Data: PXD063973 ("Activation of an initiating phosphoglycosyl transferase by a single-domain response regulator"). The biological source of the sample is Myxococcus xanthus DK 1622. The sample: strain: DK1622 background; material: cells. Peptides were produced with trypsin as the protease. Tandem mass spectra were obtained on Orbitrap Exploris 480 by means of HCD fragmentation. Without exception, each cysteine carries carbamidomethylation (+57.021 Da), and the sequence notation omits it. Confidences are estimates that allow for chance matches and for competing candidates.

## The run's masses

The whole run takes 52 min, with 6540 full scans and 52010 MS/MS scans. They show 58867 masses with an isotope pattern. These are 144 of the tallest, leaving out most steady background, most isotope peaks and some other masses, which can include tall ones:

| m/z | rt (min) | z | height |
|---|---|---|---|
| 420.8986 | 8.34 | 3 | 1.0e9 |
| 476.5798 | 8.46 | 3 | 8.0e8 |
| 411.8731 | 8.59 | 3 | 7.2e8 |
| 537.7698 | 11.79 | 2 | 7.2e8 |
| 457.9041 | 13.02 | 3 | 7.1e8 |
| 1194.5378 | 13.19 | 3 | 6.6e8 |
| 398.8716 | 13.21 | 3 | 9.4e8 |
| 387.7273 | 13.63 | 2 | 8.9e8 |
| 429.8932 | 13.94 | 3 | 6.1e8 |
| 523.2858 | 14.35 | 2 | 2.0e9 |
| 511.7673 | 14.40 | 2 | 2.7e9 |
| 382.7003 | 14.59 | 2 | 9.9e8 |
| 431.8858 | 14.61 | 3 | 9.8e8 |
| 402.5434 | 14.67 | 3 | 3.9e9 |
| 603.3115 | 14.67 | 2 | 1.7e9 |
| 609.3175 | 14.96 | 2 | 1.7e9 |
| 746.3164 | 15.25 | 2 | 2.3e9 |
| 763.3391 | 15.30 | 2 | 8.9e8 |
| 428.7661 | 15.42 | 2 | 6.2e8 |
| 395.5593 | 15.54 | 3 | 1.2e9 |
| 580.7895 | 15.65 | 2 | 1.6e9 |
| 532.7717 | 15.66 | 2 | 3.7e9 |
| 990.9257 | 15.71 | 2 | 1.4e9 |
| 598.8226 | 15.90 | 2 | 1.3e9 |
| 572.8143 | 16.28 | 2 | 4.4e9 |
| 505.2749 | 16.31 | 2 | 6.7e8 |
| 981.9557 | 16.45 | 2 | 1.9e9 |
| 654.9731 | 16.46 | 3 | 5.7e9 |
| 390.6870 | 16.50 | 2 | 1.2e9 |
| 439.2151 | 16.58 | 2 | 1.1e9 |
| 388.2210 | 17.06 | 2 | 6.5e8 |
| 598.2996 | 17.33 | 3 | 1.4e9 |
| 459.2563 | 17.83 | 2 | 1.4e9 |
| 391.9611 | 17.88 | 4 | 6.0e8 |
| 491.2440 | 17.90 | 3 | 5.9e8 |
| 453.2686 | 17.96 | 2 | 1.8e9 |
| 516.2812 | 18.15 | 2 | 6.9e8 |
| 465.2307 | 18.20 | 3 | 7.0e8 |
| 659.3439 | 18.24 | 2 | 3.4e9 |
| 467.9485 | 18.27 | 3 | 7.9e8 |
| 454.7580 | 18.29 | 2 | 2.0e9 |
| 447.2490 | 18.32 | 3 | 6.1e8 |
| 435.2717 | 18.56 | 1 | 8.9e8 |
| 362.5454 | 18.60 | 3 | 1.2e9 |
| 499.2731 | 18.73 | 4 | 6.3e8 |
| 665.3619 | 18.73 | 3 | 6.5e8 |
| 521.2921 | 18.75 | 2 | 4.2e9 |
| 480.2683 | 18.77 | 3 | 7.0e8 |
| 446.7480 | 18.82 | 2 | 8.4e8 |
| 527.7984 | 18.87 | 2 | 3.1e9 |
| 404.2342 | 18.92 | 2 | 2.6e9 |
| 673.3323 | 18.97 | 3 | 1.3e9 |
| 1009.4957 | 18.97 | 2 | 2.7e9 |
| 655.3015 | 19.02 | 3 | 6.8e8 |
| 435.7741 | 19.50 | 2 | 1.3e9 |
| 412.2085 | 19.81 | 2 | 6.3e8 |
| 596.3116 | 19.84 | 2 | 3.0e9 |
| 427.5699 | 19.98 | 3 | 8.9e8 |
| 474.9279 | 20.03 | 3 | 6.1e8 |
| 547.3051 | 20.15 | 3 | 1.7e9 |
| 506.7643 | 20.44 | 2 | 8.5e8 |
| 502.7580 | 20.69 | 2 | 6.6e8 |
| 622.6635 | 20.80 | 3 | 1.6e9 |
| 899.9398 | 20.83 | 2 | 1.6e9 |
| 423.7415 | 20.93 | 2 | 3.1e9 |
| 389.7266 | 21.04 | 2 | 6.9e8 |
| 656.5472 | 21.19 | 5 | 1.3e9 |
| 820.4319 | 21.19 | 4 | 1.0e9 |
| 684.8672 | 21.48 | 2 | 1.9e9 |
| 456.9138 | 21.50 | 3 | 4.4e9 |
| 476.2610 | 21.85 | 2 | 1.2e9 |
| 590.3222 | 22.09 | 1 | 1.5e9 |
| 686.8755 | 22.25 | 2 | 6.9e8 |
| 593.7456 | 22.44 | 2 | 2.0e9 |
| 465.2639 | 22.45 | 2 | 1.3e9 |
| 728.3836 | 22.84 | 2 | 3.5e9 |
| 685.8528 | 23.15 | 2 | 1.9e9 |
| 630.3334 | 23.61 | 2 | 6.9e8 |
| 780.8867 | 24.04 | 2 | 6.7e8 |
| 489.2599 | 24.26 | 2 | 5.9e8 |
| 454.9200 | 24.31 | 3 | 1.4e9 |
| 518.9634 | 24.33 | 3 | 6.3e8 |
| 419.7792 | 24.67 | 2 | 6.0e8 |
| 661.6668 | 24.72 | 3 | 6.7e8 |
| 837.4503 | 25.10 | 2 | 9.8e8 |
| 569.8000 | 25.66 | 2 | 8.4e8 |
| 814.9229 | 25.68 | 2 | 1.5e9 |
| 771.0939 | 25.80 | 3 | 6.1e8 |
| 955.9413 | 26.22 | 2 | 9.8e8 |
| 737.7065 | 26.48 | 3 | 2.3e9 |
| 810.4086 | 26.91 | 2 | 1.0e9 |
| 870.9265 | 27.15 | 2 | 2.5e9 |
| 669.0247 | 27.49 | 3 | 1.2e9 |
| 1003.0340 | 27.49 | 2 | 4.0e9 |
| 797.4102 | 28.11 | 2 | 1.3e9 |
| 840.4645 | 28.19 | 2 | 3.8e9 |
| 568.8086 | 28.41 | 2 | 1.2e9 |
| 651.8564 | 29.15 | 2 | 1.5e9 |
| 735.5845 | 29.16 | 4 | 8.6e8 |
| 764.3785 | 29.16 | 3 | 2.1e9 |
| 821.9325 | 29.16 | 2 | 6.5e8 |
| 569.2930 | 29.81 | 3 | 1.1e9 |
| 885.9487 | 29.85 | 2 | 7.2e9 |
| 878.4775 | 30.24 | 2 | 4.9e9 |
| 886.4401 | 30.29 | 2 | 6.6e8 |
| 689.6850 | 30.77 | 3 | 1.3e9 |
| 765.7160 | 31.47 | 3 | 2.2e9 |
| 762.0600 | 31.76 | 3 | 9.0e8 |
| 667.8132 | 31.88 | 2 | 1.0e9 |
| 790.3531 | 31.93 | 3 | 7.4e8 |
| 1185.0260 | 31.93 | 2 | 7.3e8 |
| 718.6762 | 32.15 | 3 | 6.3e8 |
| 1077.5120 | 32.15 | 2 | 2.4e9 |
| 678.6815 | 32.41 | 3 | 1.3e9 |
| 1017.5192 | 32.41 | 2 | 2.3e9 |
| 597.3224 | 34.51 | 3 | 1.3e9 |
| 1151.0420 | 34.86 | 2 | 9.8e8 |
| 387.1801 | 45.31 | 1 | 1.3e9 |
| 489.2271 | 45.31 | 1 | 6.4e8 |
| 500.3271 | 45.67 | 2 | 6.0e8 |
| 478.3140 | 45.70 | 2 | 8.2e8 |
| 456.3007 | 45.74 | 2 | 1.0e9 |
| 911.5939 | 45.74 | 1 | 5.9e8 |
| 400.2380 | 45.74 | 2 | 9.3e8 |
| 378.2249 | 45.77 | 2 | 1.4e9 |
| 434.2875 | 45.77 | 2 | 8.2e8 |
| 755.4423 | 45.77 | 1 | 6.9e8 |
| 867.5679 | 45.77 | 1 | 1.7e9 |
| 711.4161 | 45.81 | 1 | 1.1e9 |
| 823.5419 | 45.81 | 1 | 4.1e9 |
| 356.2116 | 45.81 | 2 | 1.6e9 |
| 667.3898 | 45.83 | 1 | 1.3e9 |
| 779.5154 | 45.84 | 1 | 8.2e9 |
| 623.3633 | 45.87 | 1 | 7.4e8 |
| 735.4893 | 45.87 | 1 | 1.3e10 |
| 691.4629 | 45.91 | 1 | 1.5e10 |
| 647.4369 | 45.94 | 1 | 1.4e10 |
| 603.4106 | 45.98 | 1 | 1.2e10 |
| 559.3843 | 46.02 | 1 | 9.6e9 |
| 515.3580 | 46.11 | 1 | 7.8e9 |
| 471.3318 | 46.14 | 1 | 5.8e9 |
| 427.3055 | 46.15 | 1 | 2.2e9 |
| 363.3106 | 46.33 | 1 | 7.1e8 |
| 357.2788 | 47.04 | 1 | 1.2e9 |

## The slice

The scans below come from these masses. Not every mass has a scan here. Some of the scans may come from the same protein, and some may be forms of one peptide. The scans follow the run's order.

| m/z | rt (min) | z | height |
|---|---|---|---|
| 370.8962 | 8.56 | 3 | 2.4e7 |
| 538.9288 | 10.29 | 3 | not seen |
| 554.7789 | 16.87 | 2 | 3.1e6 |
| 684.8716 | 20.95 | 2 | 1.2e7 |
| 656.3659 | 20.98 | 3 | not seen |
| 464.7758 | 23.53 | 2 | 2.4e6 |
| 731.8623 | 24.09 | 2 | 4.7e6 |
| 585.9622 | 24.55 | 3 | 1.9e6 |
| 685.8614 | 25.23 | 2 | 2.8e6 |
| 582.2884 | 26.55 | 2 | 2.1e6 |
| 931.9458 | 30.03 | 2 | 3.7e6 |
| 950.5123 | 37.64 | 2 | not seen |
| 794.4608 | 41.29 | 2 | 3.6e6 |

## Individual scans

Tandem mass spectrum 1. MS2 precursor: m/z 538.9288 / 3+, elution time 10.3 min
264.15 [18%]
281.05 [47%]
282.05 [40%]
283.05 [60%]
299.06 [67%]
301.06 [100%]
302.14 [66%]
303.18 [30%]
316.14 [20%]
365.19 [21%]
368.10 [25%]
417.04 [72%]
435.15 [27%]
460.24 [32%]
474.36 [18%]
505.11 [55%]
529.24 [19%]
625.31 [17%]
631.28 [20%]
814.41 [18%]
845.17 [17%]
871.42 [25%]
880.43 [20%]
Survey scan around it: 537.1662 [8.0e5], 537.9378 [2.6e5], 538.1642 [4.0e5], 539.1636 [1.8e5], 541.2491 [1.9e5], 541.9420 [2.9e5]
Annotation: {"y4": 460.24, "y8": 871.42, "b3": 435.15, "b5": 631.28, "b5(2+)": 316.14, "b8-H2O": 880.43}
Top hit: CHHPVIGPEQPESK [90%]
From: Uncharacterized protein (MXAN_0144, Q1DFZ6)

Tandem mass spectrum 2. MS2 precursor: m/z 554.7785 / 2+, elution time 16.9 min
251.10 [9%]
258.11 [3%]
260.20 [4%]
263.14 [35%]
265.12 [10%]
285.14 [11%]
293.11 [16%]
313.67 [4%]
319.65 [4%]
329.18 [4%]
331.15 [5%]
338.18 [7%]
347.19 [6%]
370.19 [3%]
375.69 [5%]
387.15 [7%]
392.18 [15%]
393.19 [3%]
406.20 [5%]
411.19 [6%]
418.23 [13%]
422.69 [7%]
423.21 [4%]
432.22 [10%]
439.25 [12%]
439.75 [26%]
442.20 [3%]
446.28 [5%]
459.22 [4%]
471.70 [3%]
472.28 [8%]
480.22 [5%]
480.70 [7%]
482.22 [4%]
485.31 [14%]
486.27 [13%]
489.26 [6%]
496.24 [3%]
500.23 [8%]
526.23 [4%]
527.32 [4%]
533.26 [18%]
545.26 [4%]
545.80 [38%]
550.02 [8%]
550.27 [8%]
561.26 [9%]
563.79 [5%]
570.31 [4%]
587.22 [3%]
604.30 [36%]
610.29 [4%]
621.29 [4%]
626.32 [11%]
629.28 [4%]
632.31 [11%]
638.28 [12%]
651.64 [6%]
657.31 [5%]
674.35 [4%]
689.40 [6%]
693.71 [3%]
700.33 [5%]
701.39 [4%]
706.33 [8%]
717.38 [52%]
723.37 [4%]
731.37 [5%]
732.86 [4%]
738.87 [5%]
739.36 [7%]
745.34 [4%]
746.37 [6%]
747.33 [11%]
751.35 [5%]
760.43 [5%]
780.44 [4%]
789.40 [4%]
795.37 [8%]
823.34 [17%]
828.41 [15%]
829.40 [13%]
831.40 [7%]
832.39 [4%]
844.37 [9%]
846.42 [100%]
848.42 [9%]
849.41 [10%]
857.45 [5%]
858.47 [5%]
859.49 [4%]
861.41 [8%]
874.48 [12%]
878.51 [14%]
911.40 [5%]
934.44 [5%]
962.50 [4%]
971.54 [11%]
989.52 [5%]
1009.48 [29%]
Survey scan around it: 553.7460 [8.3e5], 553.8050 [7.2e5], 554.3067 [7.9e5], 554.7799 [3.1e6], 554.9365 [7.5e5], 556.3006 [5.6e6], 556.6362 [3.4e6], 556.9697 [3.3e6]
Annotation: {"y3": 347.19, "y4": 418.23, "y5": 533.26, "y6": 604.30, "y7": 717.38, "y8": 846.42, "y9": 1009.48, "b2": 263.14, "b3": 392.18, "y3-H2O": 329.18, "y8-H2O": 828.41, "y8-NH3": 829.40, "y9-H2O(2+)": 496.24, "int ADA": 258.11, "int ADAE": 387.15, "int YEL": 406.20}
Top hit: VYELADAEAK [99%]
From: Uncharacterized protein (MXAN_0144, Q1DFZ6)
Further peaks fit a co-eluting peptide: HPNAGFPGALK/2 at m/z 554.80, with y2 260.20, y5 485.31, y7 689.40, y9 874.48, y10 971.54

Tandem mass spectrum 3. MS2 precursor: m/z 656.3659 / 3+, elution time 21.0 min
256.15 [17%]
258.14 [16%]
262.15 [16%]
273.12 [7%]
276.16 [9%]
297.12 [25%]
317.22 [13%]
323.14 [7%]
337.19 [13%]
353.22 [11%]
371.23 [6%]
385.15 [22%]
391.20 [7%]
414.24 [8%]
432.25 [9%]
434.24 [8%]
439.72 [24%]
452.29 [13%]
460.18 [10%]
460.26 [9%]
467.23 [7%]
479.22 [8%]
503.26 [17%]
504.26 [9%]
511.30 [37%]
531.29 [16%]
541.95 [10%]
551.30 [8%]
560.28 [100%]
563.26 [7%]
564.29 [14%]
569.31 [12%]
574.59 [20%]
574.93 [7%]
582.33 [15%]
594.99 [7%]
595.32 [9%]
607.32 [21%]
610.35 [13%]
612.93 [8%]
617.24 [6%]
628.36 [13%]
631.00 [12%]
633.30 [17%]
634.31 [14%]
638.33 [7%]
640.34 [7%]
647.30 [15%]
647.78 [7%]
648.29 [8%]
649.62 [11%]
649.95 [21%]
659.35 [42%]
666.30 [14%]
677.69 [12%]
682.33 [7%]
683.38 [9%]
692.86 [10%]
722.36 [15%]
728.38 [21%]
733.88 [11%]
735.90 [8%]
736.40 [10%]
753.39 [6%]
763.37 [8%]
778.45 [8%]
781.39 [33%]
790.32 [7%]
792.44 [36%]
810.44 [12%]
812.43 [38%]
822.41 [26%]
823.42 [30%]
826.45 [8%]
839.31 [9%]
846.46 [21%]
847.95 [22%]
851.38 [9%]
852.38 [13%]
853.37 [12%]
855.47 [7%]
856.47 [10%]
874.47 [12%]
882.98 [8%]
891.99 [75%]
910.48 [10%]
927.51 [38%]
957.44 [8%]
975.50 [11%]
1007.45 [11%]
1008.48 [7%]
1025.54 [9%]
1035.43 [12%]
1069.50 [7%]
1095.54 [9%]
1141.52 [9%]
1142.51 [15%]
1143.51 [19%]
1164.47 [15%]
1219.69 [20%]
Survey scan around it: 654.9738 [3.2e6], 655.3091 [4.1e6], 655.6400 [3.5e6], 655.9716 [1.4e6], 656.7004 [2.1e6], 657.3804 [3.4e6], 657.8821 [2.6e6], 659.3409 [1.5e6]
Annotation: {"y3": 317.22, "y4": 432.25, "y5": 569.31, "y7": 810.44, "y11": 1219.69, "y11(2+)": 610.35, "y13(2+)": 735.90, "y14(2+)": 792.44, "y15(2+)": 856.47, "y16(2+)": 891.99, "y16(3+)": 594.99, "y17(2+)": 927.51, "y4-H2O": 414.24, "y5-H2O": 551.30, "y15-NH3(2+)": 847.95, "y16-H2O(2+)": 882.98, "y13(2+)+i": 736.40}
Top hit: LAAQLNHPNVVQIHDLGK [99%]
From: Serine/threonine protein kinase (MXAN_5116, Q1D253)

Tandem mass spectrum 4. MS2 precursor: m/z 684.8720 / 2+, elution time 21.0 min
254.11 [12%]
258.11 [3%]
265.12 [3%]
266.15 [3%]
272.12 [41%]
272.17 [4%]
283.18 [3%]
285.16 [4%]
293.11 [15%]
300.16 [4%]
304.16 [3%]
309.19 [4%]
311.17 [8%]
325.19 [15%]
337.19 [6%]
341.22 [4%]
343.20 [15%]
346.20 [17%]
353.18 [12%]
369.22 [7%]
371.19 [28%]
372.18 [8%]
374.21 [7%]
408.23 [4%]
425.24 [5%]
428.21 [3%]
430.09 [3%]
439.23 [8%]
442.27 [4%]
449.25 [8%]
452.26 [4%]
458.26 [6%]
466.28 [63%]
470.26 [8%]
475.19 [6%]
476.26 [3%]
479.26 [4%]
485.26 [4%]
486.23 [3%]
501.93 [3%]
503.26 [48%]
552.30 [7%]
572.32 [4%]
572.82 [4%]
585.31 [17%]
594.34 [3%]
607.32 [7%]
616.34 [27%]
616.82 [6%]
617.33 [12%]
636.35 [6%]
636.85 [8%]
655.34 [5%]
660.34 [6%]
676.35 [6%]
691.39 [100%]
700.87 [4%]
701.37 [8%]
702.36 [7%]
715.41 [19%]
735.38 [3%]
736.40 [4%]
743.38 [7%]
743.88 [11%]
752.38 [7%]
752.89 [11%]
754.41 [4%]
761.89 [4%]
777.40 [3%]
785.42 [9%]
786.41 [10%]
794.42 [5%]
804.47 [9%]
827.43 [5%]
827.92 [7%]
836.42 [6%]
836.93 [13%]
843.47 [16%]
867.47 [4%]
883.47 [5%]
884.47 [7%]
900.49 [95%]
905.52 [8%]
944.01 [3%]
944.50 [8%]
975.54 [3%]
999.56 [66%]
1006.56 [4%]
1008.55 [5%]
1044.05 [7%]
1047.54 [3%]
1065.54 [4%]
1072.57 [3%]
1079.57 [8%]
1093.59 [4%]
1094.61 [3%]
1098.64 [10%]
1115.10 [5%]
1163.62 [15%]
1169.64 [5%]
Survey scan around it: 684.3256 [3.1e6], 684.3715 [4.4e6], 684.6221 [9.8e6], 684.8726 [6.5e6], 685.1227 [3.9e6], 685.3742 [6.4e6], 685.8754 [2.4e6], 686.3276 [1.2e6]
Annotation: {"y4": 458.26, "y8": 785.42, "y9": 884.47, "b3": 372.18, "b4": 485.26, "b10": 1008.55, "y3-H2O": 343.20, "precursor-NH3(2+)": 676.35}
Top hit: LEELVAQGAPDVK [90%]
From: Uncharacterized protein (MXAN_0144, Q1DFZ6)
Further peaks fit a co-eluting peptide: AAVPAPAAAQPRPSVQESTTLPQPPPR/4 at m/z 684.37, with y3 369.22, y4 466.28, y5 594.34, y6 691.39, y7 804.47, y8 905.52

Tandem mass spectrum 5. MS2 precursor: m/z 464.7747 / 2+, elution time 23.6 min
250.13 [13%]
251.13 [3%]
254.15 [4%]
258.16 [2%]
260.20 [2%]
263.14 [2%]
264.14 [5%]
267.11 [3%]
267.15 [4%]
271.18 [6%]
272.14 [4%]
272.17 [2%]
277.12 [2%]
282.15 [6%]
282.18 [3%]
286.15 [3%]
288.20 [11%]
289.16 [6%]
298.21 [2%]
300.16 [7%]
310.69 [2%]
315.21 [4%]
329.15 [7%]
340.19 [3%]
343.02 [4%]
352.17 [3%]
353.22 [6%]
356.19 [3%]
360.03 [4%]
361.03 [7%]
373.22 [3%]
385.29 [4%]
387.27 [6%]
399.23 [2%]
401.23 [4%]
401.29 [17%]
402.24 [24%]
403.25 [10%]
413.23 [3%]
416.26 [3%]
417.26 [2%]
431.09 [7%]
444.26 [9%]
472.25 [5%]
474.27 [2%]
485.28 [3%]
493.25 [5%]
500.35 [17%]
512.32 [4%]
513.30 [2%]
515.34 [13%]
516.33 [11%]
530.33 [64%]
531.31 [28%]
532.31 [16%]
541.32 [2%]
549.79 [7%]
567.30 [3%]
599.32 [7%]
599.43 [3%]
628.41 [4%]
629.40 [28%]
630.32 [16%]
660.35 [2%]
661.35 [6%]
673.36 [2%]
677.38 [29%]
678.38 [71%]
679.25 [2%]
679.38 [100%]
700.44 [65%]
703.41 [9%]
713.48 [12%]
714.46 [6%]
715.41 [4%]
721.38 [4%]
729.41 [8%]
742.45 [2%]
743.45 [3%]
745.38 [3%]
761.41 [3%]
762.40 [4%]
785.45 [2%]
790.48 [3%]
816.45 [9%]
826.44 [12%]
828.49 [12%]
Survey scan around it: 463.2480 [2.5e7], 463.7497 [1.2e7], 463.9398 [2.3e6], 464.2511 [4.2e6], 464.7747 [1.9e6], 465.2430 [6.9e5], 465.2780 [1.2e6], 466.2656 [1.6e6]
Annotation: {"y2": 288.20, "y3": 401.29, "y4": 530.33, "y5": 629.40, "y5(2+)": 315.21, "y6": 700.44, "b3": 300.16, "b4": 399.23, "y2-NH3": 271.18, "y4-H2O": 512.32, "y4-NH3": 513.30, "b3-H2O": 282.15}
Top hit: EVAVELIR [98%]
From: Uncharacterized protein (MXAN_0144, Q1DFZ6)

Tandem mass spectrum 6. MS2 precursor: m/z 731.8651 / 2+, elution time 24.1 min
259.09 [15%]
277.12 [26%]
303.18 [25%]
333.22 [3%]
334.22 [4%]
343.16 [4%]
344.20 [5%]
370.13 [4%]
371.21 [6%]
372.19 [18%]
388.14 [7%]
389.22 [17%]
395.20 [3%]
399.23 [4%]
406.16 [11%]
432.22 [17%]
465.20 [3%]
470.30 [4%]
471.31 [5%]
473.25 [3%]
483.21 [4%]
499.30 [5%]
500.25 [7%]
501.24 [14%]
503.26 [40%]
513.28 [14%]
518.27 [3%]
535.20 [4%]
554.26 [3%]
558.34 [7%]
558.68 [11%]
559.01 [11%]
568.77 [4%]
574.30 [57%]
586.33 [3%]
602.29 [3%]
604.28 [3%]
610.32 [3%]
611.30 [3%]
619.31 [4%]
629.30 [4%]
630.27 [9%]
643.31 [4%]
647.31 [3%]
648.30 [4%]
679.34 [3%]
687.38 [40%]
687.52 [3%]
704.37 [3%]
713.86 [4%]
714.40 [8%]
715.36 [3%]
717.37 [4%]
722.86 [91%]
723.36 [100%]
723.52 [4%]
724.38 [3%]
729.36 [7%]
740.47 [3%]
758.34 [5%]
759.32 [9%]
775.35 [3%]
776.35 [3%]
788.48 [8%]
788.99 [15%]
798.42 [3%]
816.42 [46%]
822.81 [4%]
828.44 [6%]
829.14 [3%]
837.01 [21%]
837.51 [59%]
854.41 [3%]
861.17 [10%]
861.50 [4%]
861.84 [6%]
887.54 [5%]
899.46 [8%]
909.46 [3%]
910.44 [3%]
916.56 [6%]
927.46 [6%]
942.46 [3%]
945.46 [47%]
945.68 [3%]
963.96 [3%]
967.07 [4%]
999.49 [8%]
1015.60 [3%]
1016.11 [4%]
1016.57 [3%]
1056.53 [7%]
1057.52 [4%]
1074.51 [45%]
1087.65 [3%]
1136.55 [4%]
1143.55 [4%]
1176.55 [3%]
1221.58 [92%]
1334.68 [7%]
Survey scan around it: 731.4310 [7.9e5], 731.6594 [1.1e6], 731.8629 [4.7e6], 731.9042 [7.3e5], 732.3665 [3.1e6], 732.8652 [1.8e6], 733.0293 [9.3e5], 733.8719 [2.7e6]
Annotation: {"y2": 303.18, "y3": 432.22, "y4": 503.26, "y5": 574.30, "y6": 687.38, "y6(2+)": 344.20, "y7": 816.42, "y8": 945.46, "y9": 1074.51, "y10": 1221.58, "y10(2+)": 611.30, "y11": 1334.68, "b3": 389.22, "b5": 647.31, "b6": 776.35, "y7-H2O": 798.42, "y8-H2O": 927.46, "y10-H2O(2+)": 602.29, "b3-H2O": 371.21, "b3-NH3": 372.19, "b4-H2O": 500.25, "b4-NH3": 501.24, "b5-H2O": 629.30, "b5-NH3": 630.27, "b6-H2O": 758.34, "b6-NH3": 759.32, "b8-H2O": 942.46, "a5": 619.31, "precursor-H2O(2+)": 722.86, "precursor-NH3(2+)": 723.36, "int EE": 259.09, "int FE": 277.12, "int FEE": 406.16, "int FEEE": 535.20}
Top hit: QLFEEELAAEQR [99%]
From: Serine/threonine protein kinase (MXAN_5116, Q1D253)

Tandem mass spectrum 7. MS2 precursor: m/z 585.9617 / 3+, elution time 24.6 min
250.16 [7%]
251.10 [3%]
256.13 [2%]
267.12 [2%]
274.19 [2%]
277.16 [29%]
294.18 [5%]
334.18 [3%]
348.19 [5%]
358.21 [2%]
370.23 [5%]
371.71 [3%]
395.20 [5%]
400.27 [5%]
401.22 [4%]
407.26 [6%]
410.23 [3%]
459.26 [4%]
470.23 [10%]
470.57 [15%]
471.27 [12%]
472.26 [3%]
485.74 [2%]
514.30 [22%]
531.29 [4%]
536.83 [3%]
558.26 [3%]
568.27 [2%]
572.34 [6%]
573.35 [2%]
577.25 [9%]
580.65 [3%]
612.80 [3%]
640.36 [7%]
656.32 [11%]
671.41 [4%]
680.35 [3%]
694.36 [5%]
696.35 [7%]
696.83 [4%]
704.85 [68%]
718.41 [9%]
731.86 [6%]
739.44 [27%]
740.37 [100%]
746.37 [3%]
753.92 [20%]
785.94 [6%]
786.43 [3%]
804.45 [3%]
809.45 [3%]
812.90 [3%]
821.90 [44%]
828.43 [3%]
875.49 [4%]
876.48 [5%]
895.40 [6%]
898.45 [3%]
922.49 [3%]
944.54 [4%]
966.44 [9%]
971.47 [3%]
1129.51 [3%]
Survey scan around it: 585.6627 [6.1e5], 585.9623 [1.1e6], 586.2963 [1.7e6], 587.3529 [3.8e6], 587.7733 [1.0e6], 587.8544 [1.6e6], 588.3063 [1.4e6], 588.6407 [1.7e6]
Annotation: {"y3": 401.22, "y4": 514.30, "y9(2+)": 612.80, "y10(2+)": 656.32, "y11(2+)": 704.85, "y11(3+)": 470.23, "y12(2+)": 740.37, "y13(2+)": 821.90, "b2": 277.16, "b3": 348.19, "y12-NH3(2+)": 731.86, "int SY": 251.10, "int APS": 256.13, "y11(3+)+i": 470.57}
Top hit: IYAPSYFREDLPER [99%]
From: Serine/threonine protein kinase (MXAN_5116, Q1D253)

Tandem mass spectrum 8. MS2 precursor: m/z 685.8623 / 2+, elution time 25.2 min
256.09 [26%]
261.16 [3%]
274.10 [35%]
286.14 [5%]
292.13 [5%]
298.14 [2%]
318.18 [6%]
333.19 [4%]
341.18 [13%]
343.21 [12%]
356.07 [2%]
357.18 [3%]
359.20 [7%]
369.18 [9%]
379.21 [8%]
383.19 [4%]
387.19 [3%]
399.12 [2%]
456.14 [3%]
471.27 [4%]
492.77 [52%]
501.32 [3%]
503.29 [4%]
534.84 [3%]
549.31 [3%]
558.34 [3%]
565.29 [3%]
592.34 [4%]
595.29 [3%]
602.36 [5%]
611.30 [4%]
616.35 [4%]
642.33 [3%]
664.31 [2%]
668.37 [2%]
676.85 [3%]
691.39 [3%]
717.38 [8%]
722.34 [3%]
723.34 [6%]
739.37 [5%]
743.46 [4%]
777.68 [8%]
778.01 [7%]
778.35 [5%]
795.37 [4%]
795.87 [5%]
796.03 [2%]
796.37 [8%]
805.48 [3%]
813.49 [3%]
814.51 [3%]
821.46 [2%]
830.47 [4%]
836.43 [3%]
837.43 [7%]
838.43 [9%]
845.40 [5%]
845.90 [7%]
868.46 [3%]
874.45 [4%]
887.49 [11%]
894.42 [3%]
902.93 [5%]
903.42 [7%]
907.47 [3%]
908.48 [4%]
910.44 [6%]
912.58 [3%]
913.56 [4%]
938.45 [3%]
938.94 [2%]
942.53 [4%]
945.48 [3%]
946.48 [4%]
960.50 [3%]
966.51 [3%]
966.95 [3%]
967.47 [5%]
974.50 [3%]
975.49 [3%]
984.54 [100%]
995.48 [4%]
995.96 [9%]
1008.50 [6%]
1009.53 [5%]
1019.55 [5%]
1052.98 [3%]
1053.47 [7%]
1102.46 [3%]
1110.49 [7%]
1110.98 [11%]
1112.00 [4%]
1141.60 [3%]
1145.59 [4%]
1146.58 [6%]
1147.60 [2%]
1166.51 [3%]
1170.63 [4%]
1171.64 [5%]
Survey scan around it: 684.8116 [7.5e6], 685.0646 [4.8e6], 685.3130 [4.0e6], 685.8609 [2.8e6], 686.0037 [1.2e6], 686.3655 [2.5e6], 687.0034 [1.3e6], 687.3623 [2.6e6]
Annotation: {"y4": 503.29, "y5": 602.36, "y6": 717.38, "y6(2+)": 359.20, "y7": 830.47, "y8": 887.49, "y9": 984.54, "y9(2+)": 492.77, "y10(2+)": 549.31, "b3": 274.10, "b4": 387.19, "y9-H2O": 966.51, "b3-H2O": 256.09, "b4-H2O": 369.18, "precursor-H2O(2+)": 676.85, "int GLD": 286.14, "int VEQ": 357.18, "int PGLD": 383.19, "int PGLDVE": 611.30}
Top hit: ADSLPGLDVEQVK [99%]
From: Uncharacterized protein (MXAN_0144, Q1DFZ6)

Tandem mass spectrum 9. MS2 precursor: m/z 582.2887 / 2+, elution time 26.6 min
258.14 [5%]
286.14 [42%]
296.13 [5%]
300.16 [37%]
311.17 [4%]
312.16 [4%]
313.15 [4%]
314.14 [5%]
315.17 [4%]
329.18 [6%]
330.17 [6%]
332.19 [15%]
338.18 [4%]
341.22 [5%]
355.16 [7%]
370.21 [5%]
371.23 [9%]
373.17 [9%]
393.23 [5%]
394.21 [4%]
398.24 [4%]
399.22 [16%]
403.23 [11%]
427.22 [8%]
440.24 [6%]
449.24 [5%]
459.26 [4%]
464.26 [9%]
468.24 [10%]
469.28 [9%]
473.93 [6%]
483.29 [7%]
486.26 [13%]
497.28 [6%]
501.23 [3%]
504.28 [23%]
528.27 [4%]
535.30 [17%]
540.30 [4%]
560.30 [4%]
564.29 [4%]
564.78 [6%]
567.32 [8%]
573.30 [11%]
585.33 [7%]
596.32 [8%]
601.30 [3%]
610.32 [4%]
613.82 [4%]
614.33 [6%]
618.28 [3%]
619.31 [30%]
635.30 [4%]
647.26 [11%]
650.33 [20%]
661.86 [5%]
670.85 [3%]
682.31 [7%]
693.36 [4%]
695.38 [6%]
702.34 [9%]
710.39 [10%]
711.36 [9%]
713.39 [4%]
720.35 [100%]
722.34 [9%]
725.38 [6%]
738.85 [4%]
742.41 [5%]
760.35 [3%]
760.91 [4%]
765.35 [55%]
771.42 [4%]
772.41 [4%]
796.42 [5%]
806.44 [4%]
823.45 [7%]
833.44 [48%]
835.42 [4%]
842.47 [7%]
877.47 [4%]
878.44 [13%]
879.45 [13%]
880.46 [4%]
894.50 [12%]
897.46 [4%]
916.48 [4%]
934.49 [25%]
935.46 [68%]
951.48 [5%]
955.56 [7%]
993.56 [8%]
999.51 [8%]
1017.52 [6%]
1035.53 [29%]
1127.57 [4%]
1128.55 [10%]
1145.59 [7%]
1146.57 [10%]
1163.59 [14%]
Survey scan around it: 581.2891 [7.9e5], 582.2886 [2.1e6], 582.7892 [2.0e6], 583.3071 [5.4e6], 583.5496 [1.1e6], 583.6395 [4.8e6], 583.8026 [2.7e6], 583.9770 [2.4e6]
Annotation: {"y3": 393.23, "y4": 464.26, "y5": 535.30, "y6": 650.33, "y7": 765.35, "y8": 878.44, "y9": 935.46, "b3": 286.14, "b4": 399.22, "b7-H2O": 682.31, "a3": 258.14, "y8+i": 879.45}
Top hit: DLGLDDAAFAR [99%]
From: Uncharacterized protein (MXAN_0144, Q1DFZ6)

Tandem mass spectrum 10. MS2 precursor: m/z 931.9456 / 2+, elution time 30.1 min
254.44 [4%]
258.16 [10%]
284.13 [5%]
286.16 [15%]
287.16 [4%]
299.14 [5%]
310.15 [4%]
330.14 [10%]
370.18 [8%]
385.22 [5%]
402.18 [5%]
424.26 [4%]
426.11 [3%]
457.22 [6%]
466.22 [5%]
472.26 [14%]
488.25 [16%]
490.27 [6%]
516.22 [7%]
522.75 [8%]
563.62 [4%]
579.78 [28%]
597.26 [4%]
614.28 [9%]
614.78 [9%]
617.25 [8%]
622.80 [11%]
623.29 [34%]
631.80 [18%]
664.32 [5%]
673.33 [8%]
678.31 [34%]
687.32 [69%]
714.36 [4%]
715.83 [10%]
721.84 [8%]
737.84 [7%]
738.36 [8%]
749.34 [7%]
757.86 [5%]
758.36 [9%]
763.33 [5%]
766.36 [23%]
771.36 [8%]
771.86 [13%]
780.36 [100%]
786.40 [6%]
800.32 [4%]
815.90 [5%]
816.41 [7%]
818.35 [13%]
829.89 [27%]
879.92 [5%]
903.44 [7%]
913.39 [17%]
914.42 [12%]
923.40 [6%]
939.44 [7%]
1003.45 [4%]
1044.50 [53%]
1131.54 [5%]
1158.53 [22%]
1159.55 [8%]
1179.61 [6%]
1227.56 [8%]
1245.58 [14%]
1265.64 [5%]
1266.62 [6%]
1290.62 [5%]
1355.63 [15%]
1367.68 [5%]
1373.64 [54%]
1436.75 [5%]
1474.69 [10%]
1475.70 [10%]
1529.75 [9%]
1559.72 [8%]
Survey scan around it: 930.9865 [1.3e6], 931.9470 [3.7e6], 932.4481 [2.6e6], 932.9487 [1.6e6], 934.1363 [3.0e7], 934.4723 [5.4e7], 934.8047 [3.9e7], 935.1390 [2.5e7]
Annotation: no ion series assigned
Top hit: unassigned

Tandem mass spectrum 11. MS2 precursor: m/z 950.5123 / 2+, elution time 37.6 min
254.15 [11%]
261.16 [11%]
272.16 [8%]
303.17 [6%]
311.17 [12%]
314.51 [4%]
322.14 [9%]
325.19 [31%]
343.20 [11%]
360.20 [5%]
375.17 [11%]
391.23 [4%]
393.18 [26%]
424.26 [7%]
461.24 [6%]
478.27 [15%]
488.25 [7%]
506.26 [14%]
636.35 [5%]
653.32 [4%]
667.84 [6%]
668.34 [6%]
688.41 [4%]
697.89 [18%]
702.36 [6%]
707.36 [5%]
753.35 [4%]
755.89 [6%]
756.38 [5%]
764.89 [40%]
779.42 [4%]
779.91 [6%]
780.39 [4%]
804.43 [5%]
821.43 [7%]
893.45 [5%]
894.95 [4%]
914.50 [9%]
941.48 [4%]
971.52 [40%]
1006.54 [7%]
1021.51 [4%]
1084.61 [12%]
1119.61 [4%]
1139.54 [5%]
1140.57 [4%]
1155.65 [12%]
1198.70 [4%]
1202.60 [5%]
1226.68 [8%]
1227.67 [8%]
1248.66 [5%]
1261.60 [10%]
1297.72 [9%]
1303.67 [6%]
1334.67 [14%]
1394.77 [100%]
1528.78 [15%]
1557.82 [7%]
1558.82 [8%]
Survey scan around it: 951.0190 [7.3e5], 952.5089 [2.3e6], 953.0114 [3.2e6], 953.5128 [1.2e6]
Annotation: {"y5": 688.41, "y7": 914.50, "y8": 971.52, "y9": 1084.61, "y10": 1155.65, "y11": 1226.68, "y12": 1297.72, "y13": 1394.77, "y13(2+)": 697.89, "y14(2+)": 779.42, "b3": 272.16, "b4": 343.20, "b5": 506.26, "b3-H2O": 254.15, "b4-H2O": 325.19, "b5-H2O": 488.25, "a5": 478.27, "int PAAA": 311.17, "int SAY": 322.14, "int PAAAI": 424.26}
Top hit: ALSAYPAAAIGPEWLLEK [99%]
From: Uncharacterized protein (MXAN_0144, Q1DFZ6)

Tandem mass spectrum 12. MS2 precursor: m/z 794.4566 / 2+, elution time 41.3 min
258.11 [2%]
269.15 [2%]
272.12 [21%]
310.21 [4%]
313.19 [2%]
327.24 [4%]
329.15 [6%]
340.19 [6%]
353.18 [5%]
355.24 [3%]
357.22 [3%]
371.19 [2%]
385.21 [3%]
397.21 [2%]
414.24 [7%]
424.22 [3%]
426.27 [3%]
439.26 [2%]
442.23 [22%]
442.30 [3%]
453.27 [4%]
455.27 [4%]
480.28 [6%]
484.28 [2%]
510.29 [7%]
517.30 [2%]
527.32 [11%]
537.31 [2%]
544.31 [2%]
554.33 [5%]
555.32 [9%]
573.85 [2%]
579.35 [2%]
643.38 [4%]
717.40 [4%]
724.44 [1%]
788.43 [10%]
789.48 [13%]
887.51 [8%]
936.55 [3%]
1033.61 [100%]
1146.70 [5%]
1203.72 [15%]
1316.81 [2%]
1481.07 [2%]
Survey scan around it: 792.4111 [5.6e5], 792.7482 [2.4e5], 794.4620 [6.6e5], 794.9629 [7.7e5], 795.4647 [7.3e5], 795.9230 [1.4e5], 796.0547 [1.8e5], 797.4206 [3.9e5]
Annotation: {"y4": 480.28, "y5": 579.35, "y7": 789.48, "y8": 936.55, "y9": 1033.61, "y9(2+)": 517.30, "y10": 1146.70, "y10(2+)": 573.85, "y11": 1203.72, "y12": 1316.81, "b3": 272.12, "b4": 385.21, "b5": 442.23, "b6": 555.32, "b5-H2O": 424.22, "b6-H2O": 537.31, "a4": 357.22, "a5": 414.24, "a6": 527.32, "int PLV": 310.21, "int ALGI": 355.24, "int EALG": 371.19, "int IPFP": 455.27, "int PLVYA": 544.31, "int PFPLV": 554.33, "int PLVYAV": 643.38, "int PFPLVY": 717.40}
Top hit: AEALGIPFPLVYAVK [90%]
From: Serine/threonine protein kinase (MXAN_5116, Q1D253)

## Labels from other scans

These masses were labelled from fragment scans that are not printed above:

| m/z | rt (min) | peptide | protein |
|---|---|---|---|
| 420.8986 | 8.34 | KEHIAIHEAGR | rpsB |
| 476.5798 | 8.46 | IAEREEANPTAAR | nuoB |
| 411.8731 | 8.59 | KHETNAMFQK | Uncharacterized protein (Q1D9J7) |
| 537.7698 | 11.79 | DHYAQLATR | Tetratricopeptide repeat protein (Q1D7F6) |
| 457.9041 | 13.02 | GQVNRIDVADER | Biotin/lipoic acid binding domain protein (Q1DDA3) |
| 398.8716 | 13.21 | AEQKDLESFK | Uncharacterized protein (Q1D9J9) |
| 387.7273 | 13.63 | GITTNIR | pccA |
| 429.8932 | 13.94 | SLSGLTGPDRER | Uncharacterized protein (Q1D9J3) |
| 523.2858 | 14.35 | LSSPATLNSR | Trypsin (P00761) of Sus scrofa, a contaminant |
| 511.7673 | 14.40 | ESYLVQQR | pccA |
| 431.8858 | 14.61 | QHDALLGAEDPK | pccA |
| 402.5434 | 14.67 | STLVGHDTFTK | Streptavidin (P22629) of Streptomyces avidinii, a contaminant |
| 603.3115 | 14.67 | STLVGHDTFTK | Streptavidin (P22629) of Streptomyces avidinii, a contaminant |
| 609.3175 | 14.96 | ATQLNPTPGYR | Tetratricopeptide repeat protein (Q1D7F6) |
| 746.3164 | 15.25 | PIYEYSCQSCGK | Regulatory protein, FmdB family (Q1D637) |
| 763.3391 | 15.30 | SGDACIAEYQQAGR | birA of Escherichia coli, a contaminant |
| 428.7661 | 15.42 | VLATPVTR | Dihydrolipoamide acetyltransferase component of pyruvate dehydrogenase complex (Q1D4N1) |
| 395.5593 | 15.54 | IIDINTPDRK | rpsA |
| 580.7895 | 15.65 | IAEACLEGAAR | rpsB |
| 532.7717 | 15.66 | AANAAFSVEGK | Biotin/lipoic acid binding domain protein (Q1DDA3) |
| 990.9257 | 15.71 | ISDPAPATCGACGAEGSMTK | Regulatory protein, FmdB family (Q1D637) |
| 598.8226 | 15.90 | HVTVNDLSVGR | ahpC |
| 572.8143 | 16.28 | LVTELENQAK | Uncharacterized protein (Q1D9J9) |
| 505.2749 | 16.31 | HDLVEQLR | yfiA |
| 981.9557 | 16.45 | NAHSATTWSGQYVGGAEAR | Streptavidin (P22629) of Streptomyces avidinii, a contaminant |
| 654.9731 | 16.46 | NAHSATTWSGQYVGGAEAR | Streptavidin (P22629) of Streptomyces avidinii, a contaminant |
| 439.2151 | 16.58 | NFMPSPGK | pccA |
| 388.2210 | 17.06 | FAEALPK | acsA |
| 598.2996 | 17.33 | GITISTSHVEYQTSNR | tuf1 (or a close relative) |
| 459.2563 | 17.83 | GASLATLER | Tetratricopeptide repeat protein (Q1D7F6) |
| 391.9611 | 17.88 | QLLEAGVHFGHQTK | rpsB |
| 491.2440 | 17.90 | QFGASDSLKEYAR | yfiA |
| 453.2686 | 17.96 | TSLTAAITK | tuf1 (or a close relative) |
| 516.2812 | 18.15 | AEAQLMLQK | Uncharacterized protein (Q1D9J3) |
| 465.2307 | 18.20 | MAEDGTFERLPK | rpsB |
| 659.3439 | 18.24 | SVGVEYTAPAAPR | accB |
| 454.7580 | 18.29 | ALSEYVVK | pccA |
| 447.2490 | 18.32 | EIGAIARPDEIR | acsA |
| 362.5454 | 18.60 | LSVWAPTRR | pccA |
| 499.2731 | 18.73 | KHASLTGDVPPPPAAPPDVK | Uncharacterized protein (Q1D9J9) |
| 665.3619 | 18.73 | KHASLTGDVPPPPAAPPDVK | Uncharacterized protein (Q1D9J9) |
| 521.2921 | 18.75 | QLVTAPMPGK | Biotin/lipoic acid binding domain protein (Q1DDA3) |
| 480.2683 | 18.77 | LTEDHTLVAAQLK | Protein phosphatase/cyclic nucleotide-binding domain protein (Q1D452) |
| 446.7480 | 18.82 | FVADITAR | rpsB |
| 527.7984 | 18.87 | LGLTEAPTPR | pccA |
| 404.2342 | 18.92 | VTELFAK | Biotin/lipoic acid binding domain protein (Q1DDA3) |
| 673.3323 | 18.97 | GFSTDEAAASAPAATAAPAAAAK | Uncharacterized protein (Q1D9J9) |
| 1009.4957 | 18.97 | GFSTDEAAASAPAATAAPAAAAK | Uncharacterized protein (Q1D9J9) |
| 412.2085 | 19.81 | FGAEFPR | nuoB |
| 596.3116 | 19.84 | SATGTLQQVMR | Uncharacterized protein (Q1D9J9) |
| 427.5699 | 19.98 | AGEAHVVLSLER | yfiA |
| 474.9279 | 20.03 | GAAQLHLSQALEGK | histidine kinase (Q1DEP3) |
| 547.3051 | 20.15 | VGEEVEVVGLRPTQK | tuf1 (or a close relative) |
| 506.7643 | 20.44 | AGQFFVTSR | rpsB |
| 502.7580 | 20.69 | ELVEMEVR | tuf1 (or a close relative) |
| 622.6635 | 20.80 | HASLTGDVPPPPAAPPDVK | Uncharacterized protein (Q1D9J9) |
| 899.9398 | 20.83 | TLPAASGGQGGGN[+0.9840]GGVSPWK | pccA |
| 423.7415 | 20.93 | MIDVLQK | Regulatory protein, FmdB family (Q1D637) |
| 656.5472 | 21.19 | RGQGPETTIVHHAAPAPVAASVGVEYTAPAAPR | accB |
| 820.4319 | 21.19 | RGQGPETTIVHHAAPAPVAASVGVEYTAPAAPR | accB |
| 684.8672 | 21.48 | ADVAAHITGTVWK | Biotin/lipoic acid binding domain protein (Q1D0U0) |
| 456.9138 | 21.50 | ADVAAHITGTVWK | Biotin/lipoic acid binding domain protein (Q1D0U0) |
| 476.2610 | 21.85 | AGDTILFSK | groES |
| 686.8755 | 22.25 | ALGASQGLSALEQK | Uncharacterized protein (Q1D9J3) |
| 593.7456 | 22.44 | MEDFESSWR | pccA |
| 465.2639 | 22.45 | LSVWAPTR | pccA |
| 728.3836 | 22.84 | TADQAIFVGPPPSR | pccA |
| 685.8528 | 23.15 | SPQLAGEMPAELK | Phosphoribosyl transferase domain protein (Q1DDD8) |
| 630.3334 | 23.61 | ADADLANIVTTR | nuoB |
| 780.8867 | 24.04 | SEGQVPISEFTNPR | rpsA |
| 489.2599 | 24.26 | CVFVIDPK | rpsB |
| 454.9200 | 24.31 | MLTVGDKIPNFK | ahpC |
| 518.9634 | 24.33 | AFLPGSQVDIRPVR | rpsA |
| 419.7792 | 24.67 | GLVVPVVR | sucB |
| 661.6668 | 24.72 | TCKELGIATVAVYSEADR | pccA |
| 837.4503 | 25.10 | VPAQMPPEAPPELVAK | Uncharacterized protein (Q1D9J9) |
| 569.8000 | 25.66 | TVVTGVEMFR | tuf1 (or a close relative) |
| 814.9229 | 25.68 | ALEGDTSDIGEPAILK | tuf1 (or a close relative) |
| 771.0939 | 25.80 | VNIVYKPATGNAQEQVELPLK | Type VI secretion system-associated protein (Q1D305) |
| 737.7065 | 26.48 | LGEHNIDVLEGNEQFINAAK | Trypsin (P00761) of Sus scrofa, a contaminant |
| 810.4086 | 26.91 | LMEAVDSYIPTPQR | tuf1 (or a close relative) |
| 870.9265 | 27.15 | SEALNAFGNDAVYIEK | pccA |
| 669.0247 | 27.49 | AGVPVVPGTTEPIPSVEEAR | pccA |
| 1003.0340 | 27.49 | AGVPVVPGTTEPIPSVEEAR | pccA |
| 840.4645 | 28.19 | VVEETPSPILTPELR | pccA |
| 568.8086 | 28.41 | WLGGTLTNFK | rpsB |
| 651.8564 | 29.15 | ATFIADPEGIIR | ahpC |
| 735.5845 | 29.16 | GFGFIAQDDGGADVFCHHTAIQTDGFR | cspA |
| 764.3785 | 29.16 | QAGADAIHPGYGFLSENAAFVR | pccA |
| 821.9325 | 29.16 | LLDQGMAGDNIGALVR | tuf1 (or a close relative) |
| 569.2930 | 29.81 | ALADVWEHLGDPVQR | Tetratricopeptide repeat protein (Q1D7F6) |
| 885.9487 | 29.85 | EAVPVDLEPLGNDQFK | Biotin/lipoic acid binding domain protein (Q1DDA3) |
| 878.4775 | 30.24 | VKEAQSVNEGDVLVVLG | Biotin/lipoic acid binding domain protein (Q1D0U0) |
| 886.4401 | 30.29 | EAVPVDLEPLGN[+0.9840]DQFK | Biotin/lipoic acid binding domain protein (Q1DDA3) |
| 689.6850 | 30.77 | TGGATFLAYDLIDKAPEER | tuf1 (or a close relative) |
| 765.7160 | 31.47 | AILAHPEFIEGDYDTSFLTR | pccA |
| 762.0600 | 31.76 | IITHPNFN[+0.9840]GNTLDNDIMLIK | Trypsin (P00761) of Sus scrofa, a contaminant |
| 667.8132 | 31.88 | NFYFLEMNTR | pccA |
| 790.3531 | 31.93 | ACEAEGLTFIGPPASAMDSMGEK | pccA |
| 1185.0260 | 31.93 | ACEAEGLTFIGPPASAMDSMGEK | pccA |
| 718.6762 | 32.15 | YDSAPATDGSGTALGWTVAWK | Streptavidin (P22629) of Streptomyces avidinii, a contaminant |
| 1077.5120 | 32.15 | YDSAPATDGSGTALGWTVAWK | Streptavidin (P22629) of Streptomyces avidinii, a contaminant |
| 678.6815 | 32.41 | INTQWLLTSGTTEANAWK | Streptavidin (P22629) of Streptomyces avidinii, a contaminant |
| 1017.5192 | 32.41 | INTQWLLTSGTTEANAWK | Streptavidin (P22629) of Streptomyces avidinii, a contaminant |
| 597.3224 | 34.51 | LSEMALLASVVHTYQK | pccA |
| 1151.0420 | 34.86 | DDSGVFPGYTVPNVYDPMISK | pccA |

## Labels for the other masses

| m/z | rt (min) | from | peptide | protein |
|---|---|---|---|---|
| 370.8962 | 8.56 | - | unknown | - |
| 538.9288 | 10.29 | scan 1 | CHHPVIGPEQPESK | Uncharacterized protein (Q1DFZ6) |
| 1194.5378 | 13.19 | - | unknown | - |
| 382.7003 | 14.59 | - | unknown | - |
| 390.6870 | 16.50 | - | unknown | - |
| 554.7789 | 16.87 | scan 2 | VYELADAEAK | Uncharacterized protein (Q1DFZ6) |
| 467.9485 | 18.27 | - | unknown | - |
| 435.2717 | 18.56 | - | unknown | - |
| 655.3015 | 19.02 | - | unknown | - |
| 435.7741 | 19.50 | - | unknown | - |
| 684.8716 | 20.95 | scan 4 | LEELVAQGAPDVK | Uncharacterized protein (Q1DFZ6) |
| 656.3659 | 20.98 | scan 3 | LAAQLNHPNVVQIHDLGK | Serine/threonine protein kinase (Q1D253) |
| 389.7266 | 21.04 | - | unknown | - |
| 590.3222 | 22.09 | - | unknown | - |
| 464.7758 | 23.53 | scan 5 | EVAVELIR | Uncharacterized protein (Q1DFZ6) |
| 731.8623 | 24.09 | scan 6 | QLFEEELAAEQR | Serine/threonine protein kinase (Q1D253) |
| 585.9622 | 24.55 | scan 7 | IYAPSYFREDLPER | Serine/threonine protein kinase (Q1D253) |
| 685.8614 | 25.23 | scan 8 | ADSLPGLDVEQVK | Uncharacterized protein (Q1DFZ6) |
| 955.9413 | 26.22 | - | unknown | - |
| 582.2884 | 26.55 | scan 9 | DLGLDDAAFAR | Uncharacterized protein (Q1DFZ6) |
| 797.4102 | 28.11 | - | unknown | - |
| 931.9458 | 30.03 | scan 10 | unknown | - |
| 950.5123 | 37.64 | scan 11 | ALSAYPAAAIGPEWLLEK | Uncharacterized protein (Q1DFZ6) |
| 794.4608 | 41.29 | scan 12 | AEALGIPFPLVYAVK | Serine/threonine protein kinase (Q1D253) |
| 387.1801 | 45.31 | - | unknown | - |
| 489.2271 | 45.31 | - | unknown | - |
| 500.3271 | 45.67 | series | probably a PEG-type polymer or detergent, one of a series with steps of C2H4O | - |
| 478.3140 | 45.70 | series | probably a PEG-type polymer or detergent, one of a series with steps of C2H4O | - |
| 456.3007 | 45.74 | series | probably a PEG-type polymer or detergent, one of a series with steps of C2H4O | - |
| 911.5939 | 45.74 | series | probably a PEG-type polymer or detergent, one of a series with steps of C2H4O | - |
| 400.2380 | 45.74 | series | probably a PEG-type polymer or detergent, one of a series with steps of C2H4O | - |
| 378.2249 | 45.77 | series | probably a PEG-type polymer or detergent, one of a series with steps of C2H4O | - |
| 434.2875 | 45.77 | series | probably a PEG-type polymer or detergent, one of a series with steps of C2H4O | - |
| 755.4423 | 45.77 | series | probably a PEG-type polymer or detergent, one of a series with steps of C2H4O | - |
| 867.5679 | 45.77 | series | probably a PEG-type polymer or detergent, one of a series with steps of C2H4O | - |
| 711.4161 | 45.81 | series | probably a PEG-type polymer or detergent, one of a series with steps of C2H4O | - |
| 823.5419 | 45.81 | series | probably a PEG-type polymer or detergent, one of a series with steps of C2H4O | - |
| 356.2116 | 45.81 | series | probably a PEG-type polymer or detergent, one of a series with steps of C2H4O | - |
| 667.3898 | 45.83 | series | probably a PEG-type polymer or detergent, one of a series with steps of C2H4O | - |
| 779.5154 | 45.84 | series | probably a PEG-type polymer or detergent, one of a series with steps of C2H4O | - |
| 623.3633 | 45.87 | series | probably a PEG-type polymer or detergent, one of a series with steps of C2H4O | - |
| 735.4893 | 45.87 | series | probably a PEG-type polymer or detergent, one of a series with steps of C2H4O | - |
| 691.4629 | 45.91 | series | probably a PEG-type polymer or detergent, one of a series with steps of C2H4O | - |
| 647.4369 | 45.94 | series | probably a PEG-type polymer or detergent, one of a series with steps of C2H4O | - |
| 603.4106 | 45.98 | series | probably a PEG-type polymer or detergent, one of a series with steps of C2H4O | - |
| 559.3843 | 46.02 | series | probably a PEG-type polymer or detergent, one of a series with steps of C2H4O | - |
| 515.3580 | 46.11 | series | probably a PEG-type polymer or detergent, one of a series with steps of C2H4O | - |
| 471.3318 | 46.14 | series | probably a PEG-type polymer or detergent, one of a series with steps of C2H4O | - |
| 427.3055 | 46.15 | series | probably a PEG-type polymer or detergent, one of a series with steps of C2H4O | - |
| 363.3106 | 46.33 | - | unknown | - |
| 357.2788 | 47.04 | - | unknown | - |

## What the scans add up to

- Scans 1, 2, 4, 5, 8, 9 and 11: 7 peptides of Uncharacterized protein (MXAN_0144, Q1DFZ6). These scans cover residues 364-376, 482-499, 516-528, 624-637, 687-696, 743-750 and 860-870 of its 910 residues.
- Scans 3, 6, 7 and 12: 4 peptides of Serine/threonine protein kinase (MXAN_5116, Q1D253). These scans cover residues 70-87, 111-125, 247-260 and 309-320 of its 408 residues.